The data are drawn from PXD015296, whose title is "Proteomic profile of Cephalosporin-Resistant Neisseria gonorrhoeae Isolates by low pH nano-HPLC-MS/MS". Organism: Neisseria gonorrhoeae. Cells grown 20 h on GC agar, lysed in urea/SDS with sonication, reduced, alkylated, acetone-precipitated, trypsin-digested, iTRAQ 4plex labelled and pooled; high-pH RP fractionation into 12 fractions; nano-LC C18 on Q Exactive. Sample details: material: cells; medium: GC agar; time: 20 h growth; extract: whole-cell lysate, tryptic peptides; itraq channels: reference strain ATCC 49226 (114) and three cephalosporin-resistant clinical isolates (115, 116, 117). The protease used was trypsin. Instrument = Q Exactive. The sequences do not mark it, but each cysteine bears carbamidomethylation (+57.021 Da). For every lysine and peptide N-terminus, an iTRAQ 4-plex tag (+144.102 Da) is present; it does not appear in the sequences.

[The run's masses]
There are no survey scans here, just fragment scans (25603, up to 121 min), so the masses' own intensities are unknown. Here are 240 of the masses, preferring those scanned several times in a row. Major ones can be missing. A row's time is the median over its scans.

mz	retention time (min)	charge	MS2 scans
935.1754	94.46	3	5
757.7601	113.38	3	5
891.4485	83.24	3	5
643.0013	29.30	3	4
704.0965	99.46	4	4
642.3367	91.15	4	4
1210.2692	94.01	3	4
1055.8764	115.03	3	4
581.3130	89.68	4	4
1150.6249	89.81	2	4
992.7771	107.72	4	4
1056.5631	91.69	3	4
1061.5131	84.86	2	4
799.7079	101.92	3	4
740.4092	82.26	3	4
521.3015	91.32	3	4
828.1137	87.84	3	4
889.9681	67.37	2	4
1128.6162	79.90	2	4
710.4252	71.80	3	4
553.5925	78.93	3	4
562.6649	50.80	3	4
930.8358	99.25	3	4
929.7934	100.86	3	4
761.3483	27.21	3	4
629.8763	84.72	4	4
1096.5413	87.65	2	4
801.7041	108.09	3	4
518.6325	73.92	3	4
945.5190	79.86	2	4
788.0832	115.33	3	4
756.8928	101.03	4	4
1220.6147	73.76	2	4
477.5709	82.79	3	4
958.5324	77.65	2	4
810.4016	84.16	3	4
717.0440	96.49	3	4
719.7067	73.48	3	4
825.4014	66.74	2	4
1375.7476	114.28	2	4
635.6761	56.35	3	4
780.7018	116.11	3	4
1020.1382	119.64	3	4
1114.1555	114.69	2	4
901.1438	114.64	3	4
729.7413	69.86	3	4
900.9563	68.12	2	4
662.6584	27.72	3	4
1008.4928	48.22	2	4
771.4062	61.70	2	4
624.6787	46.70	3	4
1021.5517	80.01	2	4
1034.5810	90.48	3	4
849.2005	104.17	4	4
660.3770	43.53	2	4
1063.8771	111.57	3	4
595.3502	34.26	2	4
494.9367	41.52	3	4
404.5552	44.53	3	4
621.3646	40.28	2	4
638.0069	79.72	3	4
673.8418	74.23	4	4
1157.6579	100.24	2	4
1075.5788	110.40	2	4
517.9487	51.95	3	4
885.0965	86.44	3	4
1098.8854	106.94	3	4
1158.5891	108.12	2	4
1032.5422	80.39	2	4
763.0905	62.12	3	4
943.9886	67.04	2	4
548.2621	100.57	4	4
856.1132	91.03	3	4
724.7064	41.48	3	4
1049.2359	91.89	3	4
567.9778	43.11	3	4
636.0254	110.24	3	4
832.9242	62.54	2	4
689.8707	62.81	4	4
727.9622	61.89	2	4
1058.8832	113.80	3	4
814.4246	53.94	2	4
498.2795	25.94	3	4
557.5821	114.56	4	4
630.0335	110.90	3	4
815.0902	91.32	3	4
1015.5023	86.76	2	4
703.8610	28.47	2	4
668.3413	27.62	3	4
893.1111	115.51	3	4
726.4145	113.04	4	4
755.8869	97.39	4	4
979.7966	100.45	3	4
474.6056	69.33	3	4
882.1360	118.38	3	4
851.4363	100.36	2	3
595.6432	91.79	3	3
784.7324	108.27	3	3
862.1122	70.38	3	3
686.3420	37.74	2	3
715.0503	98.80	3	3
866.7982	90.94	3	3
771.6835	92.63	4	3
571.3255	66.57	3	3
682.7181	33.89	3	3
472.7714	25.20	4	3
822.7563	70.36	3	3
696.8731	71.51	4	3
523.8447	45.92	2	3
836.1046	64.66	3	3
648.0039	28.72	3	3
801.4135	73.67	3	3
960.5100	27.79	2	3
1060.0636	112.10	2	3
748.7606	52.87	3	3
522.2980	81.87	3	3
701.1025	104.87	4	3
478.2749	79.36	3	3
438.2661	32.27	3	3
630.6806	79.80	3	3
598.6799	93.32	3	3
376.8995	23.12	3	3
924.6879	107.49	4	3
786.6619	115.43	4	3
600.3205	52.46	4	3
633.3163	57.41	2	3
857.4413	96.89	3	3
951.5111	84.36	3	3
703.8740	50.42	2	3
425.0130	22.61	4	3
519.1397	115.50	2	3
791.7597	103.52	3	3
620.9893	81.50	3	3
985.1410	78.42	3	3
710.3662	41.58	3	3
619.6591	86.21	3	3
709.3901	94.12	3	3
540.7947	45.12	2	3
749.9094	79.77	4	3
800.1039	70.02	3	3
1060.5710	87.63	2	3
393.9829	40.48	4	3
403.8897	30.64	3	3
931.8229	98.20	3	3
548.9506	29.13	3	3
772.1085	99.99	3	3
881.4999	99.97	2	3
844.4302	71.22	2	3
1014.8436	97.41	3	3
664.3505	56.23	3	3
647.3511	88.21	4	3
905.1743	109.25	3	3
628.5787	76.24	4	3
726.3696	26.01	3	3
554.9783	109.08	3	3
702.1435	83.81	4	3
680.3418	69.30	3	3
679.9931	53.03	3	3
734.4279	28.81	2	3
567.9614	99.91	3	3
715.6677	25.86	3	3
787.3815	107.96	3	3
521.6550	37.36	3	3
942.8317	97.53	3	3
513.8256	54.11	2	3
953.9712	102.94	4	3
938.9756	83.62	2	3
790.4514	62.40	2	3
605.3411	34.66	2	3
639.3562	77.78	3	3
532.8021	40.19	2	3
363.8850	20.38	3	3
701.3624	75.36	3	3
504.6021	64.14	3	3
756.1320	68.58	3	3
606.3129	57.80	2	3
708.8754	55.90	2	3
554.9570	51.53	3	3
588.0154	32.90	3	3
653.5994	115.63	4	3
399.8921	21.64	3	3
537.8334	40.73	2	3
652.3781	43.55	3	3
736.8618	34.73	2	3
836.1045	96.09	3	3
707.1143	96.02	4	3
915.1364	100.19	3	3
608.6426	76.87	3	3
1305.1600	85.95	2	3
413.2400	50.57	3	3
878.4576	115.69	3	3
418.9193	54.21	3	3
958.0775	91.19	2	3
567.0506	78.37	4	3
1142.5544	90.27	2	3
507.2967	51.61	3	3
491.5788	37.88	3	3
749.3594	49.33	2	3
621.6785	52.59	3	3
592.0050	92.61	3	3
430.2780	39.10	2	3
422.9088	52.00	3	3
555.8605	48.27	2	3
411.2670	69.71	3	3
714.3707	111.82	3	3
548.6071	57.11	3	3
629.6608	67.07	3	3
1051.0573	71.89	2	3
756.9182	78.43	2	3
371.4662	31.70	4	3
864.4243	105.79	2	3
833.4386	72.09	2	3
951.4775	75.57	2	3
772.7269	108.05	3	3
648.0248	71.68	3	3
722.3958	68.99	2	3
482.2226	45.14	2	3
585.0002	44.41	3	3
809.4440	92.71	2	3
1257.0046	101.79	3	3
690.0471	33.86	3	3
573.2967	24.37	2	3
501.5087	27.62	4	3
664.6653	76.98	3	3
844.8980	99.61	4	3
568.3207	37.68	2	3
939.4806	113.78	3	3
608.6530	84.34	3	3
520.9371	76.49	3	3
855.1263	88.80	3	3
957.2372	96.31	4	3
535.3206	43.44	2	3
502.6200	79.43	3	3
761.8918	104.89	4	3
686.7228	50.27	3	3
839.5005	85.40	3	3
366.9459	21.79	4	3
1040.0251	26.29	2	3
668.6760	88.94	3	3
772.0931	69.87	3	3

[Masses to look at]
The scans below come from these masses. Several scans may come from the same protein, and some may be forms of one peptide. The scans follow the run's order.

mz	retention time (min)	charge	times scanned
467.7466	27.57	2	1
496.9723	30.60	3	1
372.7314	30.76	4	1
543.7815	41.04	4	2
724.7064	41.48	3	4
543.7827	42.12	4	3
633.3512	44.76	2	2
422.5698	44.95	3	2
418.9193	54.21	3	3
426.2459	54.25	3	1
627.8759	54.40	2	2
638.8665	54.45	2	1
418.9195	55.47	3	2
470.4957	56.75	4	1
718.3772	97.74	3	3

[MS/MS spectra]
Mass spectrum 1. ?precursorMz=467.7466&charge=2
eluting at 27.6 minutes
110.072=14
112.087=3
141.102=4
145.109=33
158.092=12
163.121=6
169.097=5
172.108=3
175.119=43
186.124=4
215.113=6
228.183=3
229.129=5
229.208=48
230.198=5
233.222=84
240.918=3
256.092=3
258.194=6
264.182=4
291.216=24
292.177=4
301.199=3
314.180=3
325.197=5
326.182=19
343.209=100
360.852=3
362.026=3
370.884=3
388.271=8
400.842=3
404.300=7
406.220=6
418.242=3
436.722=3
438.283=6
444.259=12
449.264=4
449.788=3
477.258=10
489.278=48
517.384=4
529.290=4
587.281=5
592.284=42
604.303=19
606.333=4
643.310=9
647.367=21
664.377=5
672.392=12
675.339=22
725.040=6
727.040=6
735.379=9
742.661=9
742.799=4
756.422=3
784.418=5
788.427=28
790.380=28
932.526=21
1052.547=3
Peak labels:
- 112.09: imm R-17
- 145.11: intact tag
- 158.09: y1-17
- 175.12: y1
- 229.13: y2-17
- 264.18: a1
- 292.18: b1
- 325.20: y3-18
- 326.18: y3-17
- 343.21: y3
- 406.22: b2
- 449.26: a3
- 477.26: b3
- 592.28: b4
- 643.31: y6
Top candidate: FNADPAR
Reliability: secure, 98%
From: Quinone-dependent D-lactate dehydrogenase (dld, A0AAX2TN77)

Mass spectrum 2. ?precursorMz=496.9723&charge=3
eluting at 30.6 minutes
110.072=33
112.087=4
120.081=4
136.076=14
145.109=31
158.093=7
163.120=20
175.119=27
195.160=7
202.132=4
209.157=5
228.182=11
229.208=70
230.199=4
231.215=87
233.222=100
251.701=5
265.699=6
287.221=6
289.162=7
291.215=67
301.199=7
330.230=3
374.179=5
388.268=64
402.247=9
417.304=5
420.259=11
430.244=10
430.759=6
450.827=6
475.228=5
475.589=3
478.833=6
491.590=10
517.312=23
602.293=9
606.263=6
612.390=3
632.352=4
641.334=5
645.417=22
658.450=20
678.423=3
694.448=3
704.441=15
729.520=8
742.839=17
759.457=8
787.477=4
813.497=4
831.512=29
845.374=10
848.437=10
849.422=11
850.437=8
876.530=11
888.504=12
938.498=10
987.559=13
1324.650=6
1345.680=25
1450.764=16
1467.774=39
Peak labels:
- 110.07: imm H
- 120.08: imm F
- 145.11: intact tag
- 209.16: b1^2
- 291.22: y1
- 388.27: y2
- 417.30: b1
- 612.39: y4-17
- 704.44: b4-18
- 987.56: b6
Top candidate: KFGTHQLPK as its M+1 isotope
Reliability: probable, 95%
From: Quinone-dependent D-lactate dehydrogenase (dld, A0AAX2TN77)

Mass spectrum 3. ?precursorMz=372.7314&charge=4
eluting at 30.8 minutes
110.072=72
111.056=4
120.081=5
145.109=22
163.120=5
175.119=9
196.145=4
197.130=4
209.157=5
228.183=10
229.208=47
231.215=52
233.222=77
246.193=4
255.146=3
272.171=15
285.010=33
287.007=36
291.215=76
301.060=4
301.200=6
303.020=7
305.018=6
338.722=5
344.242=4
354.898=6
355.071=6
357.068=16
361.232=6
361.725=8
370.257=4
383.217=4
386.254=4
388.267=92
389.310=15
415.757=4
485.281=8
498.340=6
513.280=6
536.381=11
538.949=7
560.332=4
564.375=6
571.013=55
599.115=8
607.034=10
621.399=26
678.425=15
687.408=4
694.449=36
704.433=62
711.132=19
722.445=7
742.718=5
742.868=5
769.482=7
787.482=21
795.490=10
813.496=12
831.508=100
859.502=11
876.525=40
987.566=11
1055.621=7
Peak labels:
- 110.07: imm H
- 120.08: imm F
- 145.11: intact tag
- 209.16: b1^2
- 291.22: y1
- 361.73: b4^2
- 370.26: y2-18
- 388.27: y2
- 389.31: a1
- 485.28: b6-18^2
- 536.38: a2
- 564.38: b2
- 621.40: b3
- 694.45: a4
- 704.43: b4-18
- 722.45: b4
- 831.51: a5
- 859.50: b5
- 987.57: b6
Top candidate: KFGTHQLPK
Reliability: secure, 99%
From: Quinone-dependent D-lactate dehydrogenase (dld, A0AAX2TN77)

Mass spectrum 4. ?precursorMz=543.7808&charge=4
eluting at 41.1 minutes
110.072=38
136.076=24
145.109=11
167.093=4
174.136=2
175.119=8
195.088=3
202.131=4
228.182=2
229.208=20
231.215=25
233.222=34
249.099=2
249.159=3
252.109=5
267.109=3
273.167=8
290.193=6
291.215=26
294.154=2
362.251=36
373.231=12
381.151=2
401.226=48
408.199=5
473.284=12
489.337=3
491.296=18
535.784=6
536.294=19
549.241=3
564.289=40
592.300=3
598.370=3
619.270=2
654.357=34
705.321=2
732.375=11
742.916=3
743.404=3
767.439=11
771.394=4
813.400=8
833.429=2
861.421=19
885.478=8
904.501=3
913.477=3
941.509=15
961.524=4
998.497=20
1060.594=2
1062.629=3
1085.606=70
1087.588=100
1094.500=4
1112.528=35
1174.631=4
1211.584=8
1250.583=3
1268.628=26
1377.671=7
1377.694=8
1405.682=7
Peak labels:
- 110.07: imm H
- 136.08: imm Y
- 145.11: intact tag
- 167.09: int(GH-28)
- 174.14: a1
- 195.09: int(GH)
- 202.13: b1
- 249.10: int(EH-18)
- 252.11: int(HN)
- 267.11: int(EH)
- 273.17: b2
- 291.22: y1
- 294.15: int(VGH)
- 362.25: y2
- 373.23: a3
- 381.15: int(EHN)
- 401.23: b3
- 408.20: int(HNVG)
- 473.28: y3-18
- 491.30: y3
- 536.29: a4
- 549.24: int(PAEHN)
- 564.29: b4
- 654.36: y4
- 732.38: b6
- 767.44: y5
- 833.43: a7
- 861.42: b7
- 904.50: y6
- 961.52: y7
- 1060.59: y8
- 1094.50: b9-18
- 1112.53: b9
- 1174.63: y9
- 1211.58: b10
- 1250.58: b11-18
- 1268.63: b11
- 1377.67: a12
- 1405.68: b12
Top candidate: GAQYPAEHNVGHLYEAK
Reliability: secure, 99%
From: Quinone-dependent D-lactate dehydrogenase (dld, A0AAX2TN77)

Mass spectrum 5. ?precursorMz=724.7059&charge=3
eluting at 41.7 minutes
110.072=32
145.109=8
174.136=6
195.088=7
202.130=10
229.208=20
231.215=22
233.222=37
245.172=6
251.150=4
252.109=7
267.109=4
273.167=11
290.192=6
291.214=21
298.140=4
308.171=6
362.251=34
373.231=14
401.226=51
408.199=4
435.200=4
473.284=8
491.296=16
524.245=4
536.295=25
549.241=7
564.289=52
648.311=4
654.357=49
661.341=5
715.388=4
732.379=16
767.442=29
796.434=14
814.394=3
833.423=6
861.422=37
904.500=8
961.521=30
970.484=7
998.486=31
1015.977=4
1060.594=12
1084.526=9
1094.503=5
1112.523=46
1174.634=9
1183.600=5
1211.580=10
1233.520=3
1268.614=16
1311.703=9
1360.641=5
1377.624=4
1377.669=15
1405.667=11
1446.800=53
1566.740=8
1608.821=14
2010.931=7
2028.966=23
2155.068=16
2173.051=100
The same neutral mass as scan 4, at another charge. Shared peaks include scan 4's y2, y3, y4, y5, y6, y7, y8 and y9.
Peak labels:
- 110.07: imm H
- 145.11: intact tag
- 174.14: a1
- 195.09: int(GH)
- 202.13: b1
- 245.17: a2
- 251.15: int(HL)
- 252.11: int(HN)
- 267.11: int(EH)
- 273.17: b2
- 291.21: y1
- 298.14: int(PAE)
- 308.17: int(GHL)
- 362.25: y2
- 373.23: a3
- 401.23: b3
- 408.20: int(HNVG)
- 435.20: int(PAEH)
- 473.28: y3-18
- 491.30: y3
- 536.30: a4
- 549.24: int(PAEHN)
- 564.29: b4
- 648.31: int(PAEHNV)
- 654.36: y4
- 661.34: b5
- 732.38: b6
- 767.44: y5
- 833.42: a7
- 861.42: b7
- 904.50: y6
- 961.52: y7
- 970.48: a8
- 998.49: b8
- 1060.59: y8
- 1084.53: a9
- 1094.50: b9-18
- 1112.52: b9
- 1174.63: y9
- 1183.60: a10
- 1211.58: b10
- 1268.61: b11
- 1377.67: a12
- 1405.67: b12
- 1608.82: y13
Top candidate: GAQYPAEHNVGHLYEAK
Reliability: secure, 99%
From: Quinone-dependent D-lactate dehydrogenase (dld, A0AAX2TN77)

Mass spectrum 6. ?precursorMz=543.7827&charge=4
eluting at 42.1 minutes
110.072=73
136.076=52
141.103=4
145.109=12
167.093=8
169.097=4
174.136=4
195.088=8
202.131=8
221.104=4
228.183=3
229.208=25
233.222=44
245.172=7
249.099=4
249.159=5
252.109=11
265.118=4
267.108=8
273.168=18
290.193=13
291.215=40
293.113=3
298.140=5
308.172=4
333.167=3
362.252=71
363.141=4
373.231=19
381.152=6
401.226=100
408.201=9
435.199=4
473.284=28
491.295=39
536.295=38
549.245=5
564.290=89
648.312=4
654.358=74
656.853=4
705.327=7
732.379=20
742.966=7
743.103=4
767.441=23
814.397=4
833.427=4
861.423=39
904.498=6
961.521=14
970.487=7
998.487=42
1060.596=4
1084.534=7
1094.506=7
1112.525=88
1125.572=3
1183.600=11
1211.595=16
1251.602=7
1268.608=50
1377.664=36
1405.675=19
The same neutral mass as scan 5, in a different charge state and at about the same time. The peaks in common include scan 5's y1, y2, y3, y4, y5, y6, y7 and y8.
Peak labels:
- 110.07: imm H
- 136.08: imm Y
- 141.10: int(PA-28)
- 145.11: intact tag
- 167.09: int(GH-28)
- 169.10: int(PA)
- 174.14: a1
- 195.09: int(GH)
- 202.13: b1
- 245.17: a2
- 249.10: int(EH-18)
- 252.11: int(HN)
- 265.12: int(YE-28)
- 267.11: int(EH)
- 273.17: b2
- 291.22: y1
- 293.11: int(YE)
- 298.14: int(PAE)
- 308.17: int(GHL)
- 362.25: y2
- 363.14: int(EHN-18)
- 373.23: a3
- 381.15: int(EHN)
- 401.23: b3
- 408.20: int(HNVG)
- 435.20: int(PAEH)
- 473.28: y3-18
- 491.30: y3
- 536.30: a4
- 549.25: int(PAEHN)
- 564.29: b4
- 648.31: int(PAEHNV)
- 654.36: y4
- 732.38: b6
- 767.44: y5
- 833.43: a7
- 861.42: b7
- 904.50: y6
- 961.52: y7
- 970.49: a8
- 998.49: b8
- 1060.60: y8
- 1084.53: a9
- 1094.51: b9-18
- 1112.53: b9
- 1183.60: a10
- 1211.60: b10
- 1268.61: b11
- 1405.68: b12
Top candidate: GAQYPAEHNVGHLYEAK
Reliability: secure, 99%
From: Quinone-dependent D-lactate dehydrogenase (dld, A0AAX2TN77)

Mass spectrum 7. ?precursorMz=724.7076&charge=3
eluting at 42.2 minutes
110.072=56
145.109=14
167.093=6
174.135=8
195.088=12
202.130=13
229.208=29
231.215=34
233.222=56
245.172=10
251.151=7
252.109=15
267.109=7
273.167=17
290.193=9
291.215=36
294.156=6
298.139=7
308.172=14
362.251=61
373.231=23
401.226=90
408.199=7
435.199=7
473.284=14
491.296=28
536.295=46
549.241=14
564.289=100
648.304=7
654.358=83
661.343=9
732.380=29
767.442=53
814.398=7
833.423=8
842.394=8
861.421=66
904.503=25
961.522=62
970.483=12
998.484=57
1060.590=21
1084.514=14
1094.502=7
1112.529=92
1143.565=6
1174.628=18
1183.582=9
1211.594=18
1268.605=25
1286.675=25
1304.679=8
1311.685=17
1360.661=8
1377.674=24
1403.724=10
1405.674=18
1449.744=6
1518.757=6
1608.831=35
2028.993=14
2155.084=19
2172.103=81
Same neutral mass as scan 6, at another charge and at about the same time. Shared peaks include scan 6's y1, y2, y3, y4, y5, y6, y7 and y8.
Peak labels:
- 110.07: imm H
- 145.11: intact tag
- 167.09: int(GH-28)
- 174.14: a1
- 195.09: int(GH)
- 202.13: b1
- 245.17: a2
- 251.15: int(HL)
- 252.11: int(HN)
- 267.11: int(EH)
- 273.17: b2
- 291.22: y1
- 294.16: int(VGH)
- 298.14: int(PAE)
- 308.17: int(GHL)
- 362.25: y2
- 373.23: a3
- 401.23: b3
- 408.20: int(HNVG)
- 435.20: int(PAEH)
- 473.28: y3-18
- 491.30: y3
- 536.30: a4
- 549.24: int(PAEHN)
- 564.29: b4
- 654.36: y4
- 661.34: b5
- 732.38: b6
- 767.44: y5
- 833.42: a7
- 861.42: b7
- 904.50: y6
- 961.52: y7
- 970.48: a8
- 998.48: b8
- 1060.59: y8
- 1112.53: b9
- 1174.63: y9
- 1211.59: b10
- 1268.61: b11
- 1311.69: y10
- 1377.67: a12
- 1405.67: b12
- 1518.76: b13
- 1608.83: y13
- 2172.10: p
Top candidate: GAQYPAEHNVGHLYEAK
Reliability: secure, 99%
From: Quinone-dependent D-lactate dehydrogenase (dld, A0AAX2TN77)

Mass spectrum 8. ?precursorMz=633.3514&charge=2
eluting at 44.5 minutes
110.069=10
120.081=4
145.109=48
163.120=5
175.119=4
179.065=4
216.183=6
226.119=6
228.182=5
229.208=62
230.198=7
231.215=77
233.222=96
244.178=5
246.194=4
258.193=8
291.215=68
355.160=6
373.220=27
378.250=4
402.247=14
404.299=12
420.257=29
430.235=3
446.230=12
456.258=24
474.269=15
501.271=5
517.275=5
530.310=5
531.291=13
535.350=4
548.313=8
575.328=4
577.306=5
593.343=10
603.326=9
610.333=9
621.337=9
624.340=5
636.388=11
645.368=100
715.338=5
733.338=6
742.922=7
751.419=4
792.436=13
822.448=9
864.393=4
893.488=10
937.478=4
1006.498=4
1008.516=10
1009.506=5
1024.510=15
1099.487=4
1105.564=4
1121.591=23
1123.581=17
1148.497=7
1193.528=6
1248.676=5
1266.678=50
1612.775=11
Peak labels:
- 120.08: imm F
- 145.11: intact tag
- 230.20: a1
- 258.19: b1
- 291.22: y1
- 355.16: int(PQE)
- 373.22: b2
- 402.25: y2-18
- 420.26: y2
- 456.26: b3-18
- 474.27: b3
- 530.31: y3-18
- 531.29: y3-17
- 548.31: y3
- 593.34: a4
- 603.33: b4-18
- 621.34: b4
- 645.37: y4
- 792.44: y5
- 893.49: y6
- 1008.52: y7
Top candidate: LDTFPQEK
Reliability: secure, 99%
From: Quinone-dependent D-lactate dehydrogenase (dld, A0AAX2TN77)
Probable second peptide in the scan: VSDADTMLK (2+, m/z 634.34): y2 404.30, b4 517.28, y4 636.39, y6 822.45, b7 864.39, y7 937.48, y8 1024.51

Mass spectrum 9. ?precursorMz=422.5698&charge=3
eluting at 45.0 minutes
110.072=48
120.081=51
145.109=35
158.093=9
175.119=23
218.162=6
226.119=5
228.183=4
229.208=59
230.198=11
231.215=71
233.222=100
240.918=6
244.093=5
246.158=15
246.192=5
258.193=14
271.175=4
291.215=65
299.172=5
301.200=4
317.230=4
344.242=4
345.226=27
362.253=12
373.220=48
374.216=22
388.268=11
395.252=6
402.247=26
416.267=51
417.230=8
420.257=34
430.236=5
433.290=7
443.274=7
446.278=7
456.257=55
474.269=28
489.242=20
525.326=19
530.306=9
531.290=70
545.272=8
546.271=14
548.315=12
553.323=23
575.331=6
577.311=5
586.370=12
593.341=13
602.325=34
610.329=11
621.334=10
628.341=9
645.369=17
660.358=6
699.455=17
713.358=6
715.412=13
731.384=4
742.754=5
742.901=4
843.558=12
Same neutral mass as scan 8, at another charge and at about the same time. Shared peaks include that scan's b1, b2, b3, b4, y1, y2, y3 and y4.
Peak labels:
- 120.08: imm F
- 145.11: intact tag
- 230.20: a1
- 258.19: b1
- 291.22: y1
- 345.23: a2
- 373.22: b2
- 402.25: y2-18
- 420.26: y2
- 446.28: a3
- 456.26: b3-18
- 474.27: b3
- 530.31: y3-18
- 531.29: y3-17
- 548.32: y3
- 593.34: a4
- 621.33: b4
- 628.34: y4-17
- 645.37: y4
Top candidate: LDTFPQEK
Reliability: secure, 99%
From: Quinone-dependent D-lactate dehydrogenase (dld, A0AAX2TN77)
Probable second peptide in the scan: TVAHLLDQAR (3+, m/z 423.25): y1 175.12, y2 246.16, y3 374.22, y4 489.24, b4 553.32, y5 602.33, y6 715.41

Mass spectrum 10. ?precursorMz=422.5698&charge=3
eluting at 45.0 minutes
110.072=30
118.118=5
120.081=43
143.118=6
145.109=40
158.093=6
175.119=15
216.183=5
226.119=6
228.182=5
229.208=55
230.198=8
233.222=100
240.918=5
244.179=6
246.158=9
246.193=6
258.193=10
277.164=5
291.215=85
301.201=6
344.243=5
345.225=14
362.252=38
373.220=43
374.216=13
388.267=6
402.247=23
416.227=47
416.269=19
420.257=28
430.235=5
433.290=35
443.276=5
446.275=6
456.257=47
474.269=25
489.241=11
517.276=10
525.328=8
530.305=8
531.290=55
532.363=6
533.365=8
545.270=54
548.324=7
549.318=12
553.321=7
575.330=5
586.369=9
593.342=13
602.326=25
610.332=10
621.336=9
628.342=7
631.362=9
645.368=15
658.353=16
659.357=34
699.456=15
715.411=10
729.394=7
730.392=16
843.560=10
Same precursor as scan 9 and at about the same time. Recurring here: that scan's b1, b2, b3, b4, y1, y2 and y4.
Peak labels:
- 120.08: imm F
- 145.11: intact tag
- 230.20: a1
- 258.19: b1
- 291.22: y1
- 345.23: a2
- 373.22: b2
- 402.25: y2-18
- 420.26: y2
- 446.28: a3
- 456.26: b3-18
- 474.27: b3
- 530.31: y3-18
- 531.29: y3-17
- 593.34: a4
- 621.34: b4
- 628.34: y4-17
- 645.37: y4
Top candidate: LDTFPQEK
Reliability: secure, 99%
From: Quinone-dependent D-lactate dehydrogenase (dld, A0AAX2TN77)
Probable second peptide in the scan: TVAHLLDQAR (3+, m/z 423.25): y1 175.12, y2 246.16, y3 374.22, y4 489.24, b4 553.32, y5 602.33, y6 715.41

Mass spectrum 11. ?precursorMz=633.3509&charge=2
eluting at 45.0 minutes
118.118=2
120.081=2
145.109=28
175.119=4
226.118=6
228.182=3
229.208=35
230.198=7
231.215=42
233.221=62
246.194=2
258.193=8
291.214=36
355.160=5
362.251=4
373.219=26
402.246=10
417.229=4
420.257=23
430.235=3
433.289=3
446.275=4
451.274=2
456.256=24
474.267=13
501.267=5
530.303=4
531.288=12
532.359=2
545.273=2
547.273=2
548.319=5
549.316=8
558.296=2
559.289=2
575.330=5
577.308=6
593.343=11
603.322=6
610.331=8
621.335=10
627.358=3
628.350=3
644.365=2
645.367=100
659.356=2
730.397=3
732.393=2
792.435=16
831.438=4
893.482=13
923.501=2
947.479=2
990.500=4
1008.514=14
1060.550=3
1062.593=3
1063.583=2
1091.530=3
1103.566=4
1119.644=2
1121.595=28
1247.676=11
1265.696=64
Same neutral mass as scan 9, at another charge and at about the same time. Recurring here: scan 9's b1, b2, b3, b4, y1, y2, y3 and y4.
Peak labels:
- 120.08: imm F
- 145.11: intact tag
- 226.12: int(PQ)
- 230.20: a1
- 258.19: b1
- 291.21: y1
- 355.16: int(PQE)
- 373.22: b2
- 402.25: y2-18
- 420.26: y2
- 446.28: a3
- 456.26: b3-18
- 474.27: b3
- 530.30: y3-18
- 531.29: y3-17
- 548.32: y3
- 593.34: a4
- 603.32: b4-18
- 621.34: b4
- 627.36: y4-18
- 645.37: y4
- 792.44: y5
- 893.48: y6
- 990.50: y7-18
- 1008.51: y7
- 1265.70: p
Top candidate: LDTFPQEK
Reliability: secure, 99%
From: Quinone-dependent D-lactate dehydrogenase (dld, A0AAX2TN77)

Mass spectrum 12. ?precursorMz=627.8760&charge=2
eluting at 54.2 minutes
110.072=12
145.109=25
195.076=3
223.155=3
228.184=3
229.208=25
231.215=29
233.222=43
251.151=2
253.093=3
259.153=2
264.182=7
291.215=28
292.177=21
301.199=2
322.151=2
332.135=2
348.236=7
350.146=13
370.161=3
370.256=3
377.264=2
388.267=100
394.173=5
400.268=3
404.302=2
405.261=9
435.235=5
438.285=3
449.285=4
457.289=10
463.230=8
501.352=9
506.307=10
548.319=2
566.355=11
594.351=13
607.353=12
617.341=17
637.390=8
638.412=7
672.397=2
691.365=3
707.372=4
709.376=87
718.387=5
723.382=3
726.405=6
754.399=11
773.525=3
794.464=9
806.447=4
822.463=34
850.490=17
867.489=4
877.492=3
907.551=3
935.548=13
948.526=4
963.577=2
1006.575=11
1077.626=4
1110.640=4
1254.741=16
Peak labels:
- 110.07: imm H
- 145.11: intact tag
- 264.18: a1
- 291.22: y1
- 292.18: b1
- 350.15: int(PDH)
- 370.26: y2-18
- 377.26: a2
- 388.27: y2
- 405.26: b2
- 463.23: int(LPDH)
- 501.35: y3
- 617.34: b4
- 638.41: y4
- 726.41: a5
- 754.40: b5
- 850.49: y6
- 867.49: b6
- 963.58: y7
- 1254.74: p
Top candidate: FLPDHLPK
Reliability: secure, 99%
From: Quinone-dependent D-lactate dehydrogenase (dld, A0AAX2TN77)
Probable second peptide in the scan: ALAGHDLLAAAQTGTGK (3+, m/z 628.36): y2 348.24, b3 400.27, y3 449.29, b4 457.29, y4 506.31, b5 594.35, y5 607.35, b6 709.38, y7 806.45, b7 822.46, b8 935.55, y9 948.53, b9 1006.58

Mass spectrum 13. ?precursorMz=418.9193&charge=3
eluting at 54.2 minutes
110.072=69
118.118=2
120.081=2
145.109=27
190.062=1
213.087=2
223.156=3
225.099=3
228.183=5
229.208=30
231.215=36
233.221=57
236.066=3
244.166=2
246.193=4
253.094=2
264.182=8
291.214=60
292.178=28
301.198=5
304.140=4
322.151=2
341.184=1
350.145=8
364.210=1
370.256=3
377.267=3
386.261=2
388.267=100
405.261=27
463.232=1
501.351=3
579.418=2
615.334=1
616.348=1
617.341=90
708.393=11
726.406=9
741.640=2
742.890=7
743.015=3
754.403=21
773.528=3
Same neutral mass as scan 12, in a different charge state and at about the same time. The peaks in common include scan 12's b1, b2, b4, b5, y1, y2 and y3.
Peak labels:
- 110.07: imm H
- 120.08: imm F
- 145.11: intact tag
- 213.09: int(PD)
- 225.10: int(DH-28)
- 253.09: int(DH)
- 264.18: a1
- 291.21: y1
- 292.18: b1
- 350.15: int(PDH)
- 370.26: y2-18
- 377.27: a2
- 388.27: y2
- 405.26: b2
- 463.23: int(LPDH)
- 501.35: y3
- 617.34: b4
- 726.41: a5
- 754.40: b5
Top candidate: FLPDHLPK
Reliability: secure, 99%
From: Quinone-dependent D-lactate dehydrogenase (dld, A0AAX2TN77)

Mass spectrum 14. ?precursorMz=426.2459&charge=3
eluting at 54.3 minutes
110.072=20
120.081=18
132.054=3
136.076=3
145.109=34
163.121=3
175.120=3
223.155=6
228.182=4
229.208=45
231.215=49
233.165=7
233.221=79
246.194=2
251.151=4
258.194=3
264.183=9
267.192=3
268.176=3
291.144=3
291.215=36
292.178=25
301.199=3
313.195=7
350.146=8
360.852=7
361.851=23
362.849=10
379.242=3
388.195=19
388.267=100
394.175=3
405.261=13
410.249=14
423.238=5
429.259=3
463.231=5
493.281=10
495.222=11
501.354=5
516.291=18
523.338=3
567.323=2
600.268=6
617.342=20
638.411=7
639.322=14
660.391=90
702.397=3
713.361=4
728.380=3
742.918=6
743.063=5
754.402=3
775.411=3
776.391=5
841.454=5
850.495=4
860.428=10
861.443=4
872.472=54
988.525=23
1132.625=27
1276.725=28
Against scan 12, this peptide measures about 21.98 Da heavier. The peaks in common include scan 12's b1, b2, y1, y2, y3 and y4. Shifted by that mass: that scan's b4 to 639.32, y6 to 872.47.
Peak labels:
- 110.07: imm H
- 120.08: imm F
- 145.11: intact tag
- 264.18: a1
- 291.22: y1
- 292.18: b1
- 388.27: y2
- 405.26: b2
- 493.28: y7^2
- 501.35: y3
- 638.41: y4
- 639.32: b4
- 775.41: y5
- 872.47: y6
- 1276.73: p
Top candidate: FLPDHLPK, carrying a sodium ion in place of a proton (+21.982 Da) at an undetermined site
Reliability: probable, 90%
From: Quinone-dependent D-lactate dehydrogenase (dld, A0AAX2TN77)

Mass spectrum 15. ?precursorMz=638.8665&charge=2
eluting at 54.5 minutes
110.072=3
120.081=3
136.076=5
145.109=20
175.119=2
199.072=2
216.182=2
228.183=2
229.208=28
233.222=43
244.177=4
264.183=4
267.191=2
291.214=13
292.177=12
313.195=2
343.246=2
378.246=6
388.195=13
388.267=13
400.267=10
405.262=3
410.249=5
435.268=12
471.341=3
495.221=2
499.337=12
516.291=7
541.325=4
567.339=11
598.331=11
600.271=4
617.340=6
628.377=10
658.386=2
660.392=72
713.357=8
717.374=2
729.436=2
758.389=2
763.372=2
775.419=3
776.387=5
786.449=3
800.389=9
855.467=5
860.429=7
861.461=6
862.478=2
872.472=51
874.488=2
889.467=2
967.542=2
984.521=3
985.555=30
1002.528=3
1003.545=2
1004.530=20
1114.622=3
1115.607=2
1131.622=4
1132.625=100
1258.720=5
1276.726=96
Same neutral mass and time as scan 14, whose b2, y2, y5 and y6 recur. So this is probably the same peptide, though this scan can't settle it alone.
Peak labels: nothing assigned
Top candidate: no reliable match

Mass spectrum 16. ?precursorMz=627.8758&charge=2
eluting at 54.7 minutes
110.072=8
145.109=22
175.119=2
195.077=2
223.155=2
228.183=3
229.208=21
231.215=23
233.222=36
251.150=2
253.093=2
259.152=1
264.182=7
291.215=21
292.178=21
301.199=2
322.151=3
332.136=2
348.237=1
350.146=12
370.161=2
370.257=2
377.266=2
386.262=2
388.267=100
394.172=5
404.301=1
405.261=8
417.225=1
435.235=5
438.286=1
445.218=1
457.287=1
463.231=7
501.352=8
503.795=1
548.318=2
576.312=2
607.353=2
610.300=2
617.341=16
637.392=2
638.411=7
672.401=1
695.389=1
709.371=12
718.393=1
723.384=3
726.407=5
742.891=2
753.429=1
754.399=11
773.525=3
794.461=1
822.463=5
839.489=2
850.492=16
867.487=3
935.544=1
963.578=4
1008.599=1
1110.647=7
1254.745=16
The same precursor as scan 12. Recurring here: that scan's b5, b6, y1, y2, y3, y4, y6 and y7.
Peak labels:
- 110.07: imm H
- 145.11: intact tag
- 223.16: int(HL-28)
- 251.15: int(HL)
- 253.09: int(DH)
- 264.18: a1
- 291.22: y1
- 292.18: b1
- 350.15: int(PDH)
- 370.26: y2-18
- 377.27: a2
- 388.27: y2
- 405.26: b2
- 463.23: int(LPDH)
- 501.35: y3
- 617.34: b4
- 638.41: y4
- 726.41: a5
- 754.40: b5
- 839.49: a6
- 850.49: y6
- 867.49: b6
- 963.58: y7
- 1254.75: p
Top candidate: FLPDHLPK
Reliability: secure, 99%
From: Quinone-dependent D-lactate dehydrogenase (dld, A0AAX2TN77)

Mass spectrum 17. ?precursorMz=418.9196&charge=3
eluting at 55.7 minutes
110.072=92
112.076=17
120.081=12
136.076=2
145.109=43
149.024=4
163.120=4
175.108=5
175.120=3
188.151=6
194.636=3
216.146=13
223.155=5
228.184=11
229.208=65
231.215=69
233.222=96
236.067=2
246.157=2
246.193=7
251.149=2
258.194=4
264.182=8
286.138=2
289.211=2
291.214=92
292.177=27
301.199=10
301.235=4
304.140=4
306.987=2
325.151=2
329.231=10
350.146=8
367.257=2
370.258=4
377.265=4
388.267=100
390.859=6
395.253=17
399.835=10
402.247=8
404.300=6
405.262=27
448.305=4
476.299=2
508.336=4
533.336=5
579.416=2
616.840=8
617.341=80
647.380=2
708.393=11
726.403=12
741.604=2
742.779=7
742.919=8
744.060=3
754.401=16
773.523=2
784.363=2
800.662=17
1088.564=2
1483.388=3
The same neutral mass as scan 16, in a different charge state. The peaks in common include that scan's b1, b2, b4, b5, y1 and y2.
Peak labels:
- 110.07: imm H
- 120.08: imm F
- 145.11: intact tag
- 194.64: y2^2
- 223.16: int(HL-28)
- 251.15: int(HL)
- 264.18: a1
- 291.21: y1
- 292.18: b1
- 350.15: int(PDH)
- 370.26: y2-18
- 377.27: a2
- 388.27: y2
- 405.26: b2
- 617.34: b4
- 726.40: a5
- 754.40: b5
Top candidate: FLPDHLPK
Reliability: secure, 99%
From: Quinone-dependent D-lactate dehydrogenase (dld, A0AAX2TN77)

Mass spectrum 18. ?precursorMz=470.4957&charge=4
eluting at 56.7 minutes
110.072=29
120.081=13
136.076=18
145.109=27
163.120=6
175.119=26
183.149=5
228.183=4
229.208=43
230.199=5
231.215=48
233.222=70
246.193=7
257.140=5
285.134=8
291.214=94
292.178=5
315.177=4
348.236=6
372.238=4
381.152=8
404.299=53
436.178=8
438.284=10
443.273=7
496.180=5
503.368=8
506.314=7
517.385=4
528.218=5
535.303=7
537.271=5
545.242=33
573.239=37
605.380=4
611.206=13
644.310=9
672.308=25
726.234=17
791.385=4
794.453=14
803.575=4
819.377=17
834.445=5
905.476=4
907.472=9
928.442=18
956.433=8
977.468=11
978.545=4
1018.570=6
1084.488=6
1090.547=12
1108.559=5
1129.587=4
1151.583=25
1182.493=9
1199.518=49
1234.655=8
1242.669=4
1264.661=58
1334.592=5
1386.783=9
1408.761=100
Peak labels:
- 110.07: imm H
- 120.08: imm F
- 136.08: imm Y
- 145.11: intact tag
- 291.21: y1
- 381.15: int(HQD)
- 404.30: y2
- 436.18: b2
- 517.39: y3
- 528.22: int(FHQD)
- 545.24: a3
- 573.24: b3
- 644.31: a4
- 672.31: b4
- 791.39: a5
- 819.38: b5
- 928.44: a6
- 956.43: b6
- 1084.49: b7
- 1182.49: b8-17
- 1199.52: b8
Top candidate: MCHVFHQDYIIK
Reliability: secure, 99%
From: Quinone-dependent D-lactate dehydrogenase (dld, A0AAX2TN77)

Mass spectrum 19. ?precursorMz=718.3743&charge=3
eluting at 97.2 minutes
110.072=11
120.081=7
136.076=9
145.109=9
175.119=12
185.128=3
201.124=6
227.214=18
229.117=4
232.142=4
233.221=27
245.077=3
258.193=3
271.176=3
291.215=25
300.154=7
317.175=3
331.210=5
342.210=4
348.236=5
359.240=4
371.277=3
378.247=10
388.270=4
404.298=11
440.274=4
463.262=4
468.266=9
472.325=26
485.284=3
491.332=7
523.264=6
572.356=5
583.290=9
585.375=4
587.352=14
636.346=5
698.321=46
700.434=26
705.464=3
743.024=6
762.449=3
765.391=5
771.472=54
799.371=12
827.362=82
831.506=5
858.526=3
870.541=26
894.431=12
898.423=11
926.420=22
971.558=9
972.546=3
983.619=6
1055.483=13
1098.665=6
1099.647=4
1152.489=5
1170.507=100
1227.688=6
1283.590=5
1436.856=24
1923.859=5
Peak labels:
- 110.07: imm H
- 145.11: intact tag
- 175.12: y1
- 185.13: int(AL)
- 201.12: int(EV-28)
- 229.12: int(EV)
- 232.14: b1
- 245.08: int(DE)
- 271.18: y2-17
- 300.15: int(ALD)
- 331.21: b2
- 342.21: y3-17
- 359.24: y3
- 440.27: a3
- 468.27: b3
- 472.33: y4
- 583.29: b4
- 587.35: y5
- 698.32: b5
- 700.43: y6
- 771.47: y7
- 799.37: a6
- 827.36: b6
- 870.54: y8
- 983.62: y9
- 1055.48: b8
- 1098.67: y10
- 1152.49: b9-18
- 1170.51: b9
- 1227.69: y11
- 1283.59: b10
Top candidate: SVHDDEVEDLVALDIALR
Reliability: probable, 90%
From: Quinone-dependent D-lactate dehydrogenase (dld, A0AAX2TN77)
Probable second peptide in the scan: SYGALEEMVGHAENILK (3+, m/z 717.04): y1 291.22, y2 404.30, b4 523.26, b5 636.35, b6 765.39, y6 831.51, b7 894.43

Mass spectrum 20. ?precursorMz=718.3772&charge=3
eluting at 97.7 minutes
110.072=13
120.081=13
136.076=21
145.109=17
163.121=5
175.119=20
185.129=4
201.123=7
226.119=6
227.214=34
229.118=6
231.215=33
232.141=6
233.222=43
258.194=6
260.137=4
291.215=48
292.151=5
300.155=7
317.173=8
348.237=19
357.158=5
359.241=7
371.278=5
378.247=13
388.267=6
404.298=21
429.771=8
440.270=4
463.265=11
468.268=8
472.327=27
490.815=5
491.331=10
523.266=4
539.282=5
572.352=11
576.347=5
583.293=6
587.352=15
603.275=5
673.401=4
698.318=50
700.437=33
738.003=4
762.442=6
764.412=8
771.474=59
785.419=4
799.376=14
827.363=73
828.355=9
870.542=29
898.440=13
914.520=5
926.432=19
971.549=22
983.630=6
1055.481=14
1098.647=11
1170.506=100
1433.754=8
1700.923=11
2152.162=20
Same precursor as scan 19. Shared peaks include scan 19's y3, y4, y5, y6, y7, y8, y9 and y10.
Peak labels:
- 110.07: imm H
- 145.11: intact tag
- 175.12: y1
- 185.13: int(AL)
- 201.12: int(EV-28)
- 229.12: int(EV)
- 232.14: b1
- 292.15: b4^2
- 300.16: int(ALD)
- 359.24: y3
- 440.27: a3
- 468.27: b3
- 472.33: y4
- 583.29: b4
- 587.35: y5
- 698.32: b5
- 700.44: y6
- 771.47: y7
- 799.38: a6
- 827.36: b6
- 870.54: y8
- 898.44: a7
- 926.43: b7
- 983.63: y9
- 1055.48: b8
- 1098.65: y10
- 1170.51: b9
Top candidate: SVHDDEVEDLVALDIALR
Reliability: secure, 99%
From: Quinone-dependent D-lactate dehydrogenase (dld, A0AAX2TN77)

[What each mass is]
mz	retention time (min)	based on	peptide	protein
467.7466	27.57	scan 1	FNADPAR	dld
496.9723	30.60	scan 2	KFGTHQLPK as its M+1 isotope	dld
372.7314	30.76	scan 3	KFGTHQLPK	dld
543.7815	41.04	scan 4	GAQYPAEHNVGHLYEAK	dld
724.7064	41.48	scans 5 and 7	GAQYPAEHNVGHLYEAK	dld
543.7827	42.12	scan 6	GAQYPAEHNVGHLYEAK	dld
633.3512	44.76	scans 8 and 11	LDTFPQEK	dld
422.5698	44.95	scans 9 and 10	LDTFPQEK	dld
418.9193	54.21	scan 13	FLPDHLPK	dld
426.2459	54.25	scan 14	FLPDHLPK, carrying a sodium ion in place of a proton (+21.982 Da) at an undetermined site	dld
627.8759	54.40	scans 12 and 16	FLPDHLPK	dld
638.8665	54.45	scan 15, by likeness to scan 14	FLPDHLPK with a sodium ion in place of a proton (+21.982 Da) (unlocalised)	dld
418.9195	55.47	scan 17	FLPDHLPK	dld
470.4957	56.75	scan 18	MCHVFHQDYIIK	dld
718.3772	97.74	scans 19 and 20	SVHDDEVEDLVALDIALR	dld

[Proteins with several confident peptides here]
- Scans 1, 2, 3, 4, 5, 6, 7, 8, 9, 10, 11, 12, 13, 14, 16, 17, 18, 19 and 20: 7 peptides of Quinone-dependent D-lactate dehydrogenase (dld, A0AAX2TN77). These scans cover residues 237-243, 261-268, 325-333, 366-373, 440-457, 485-496 and 516-532 of its 563 residues.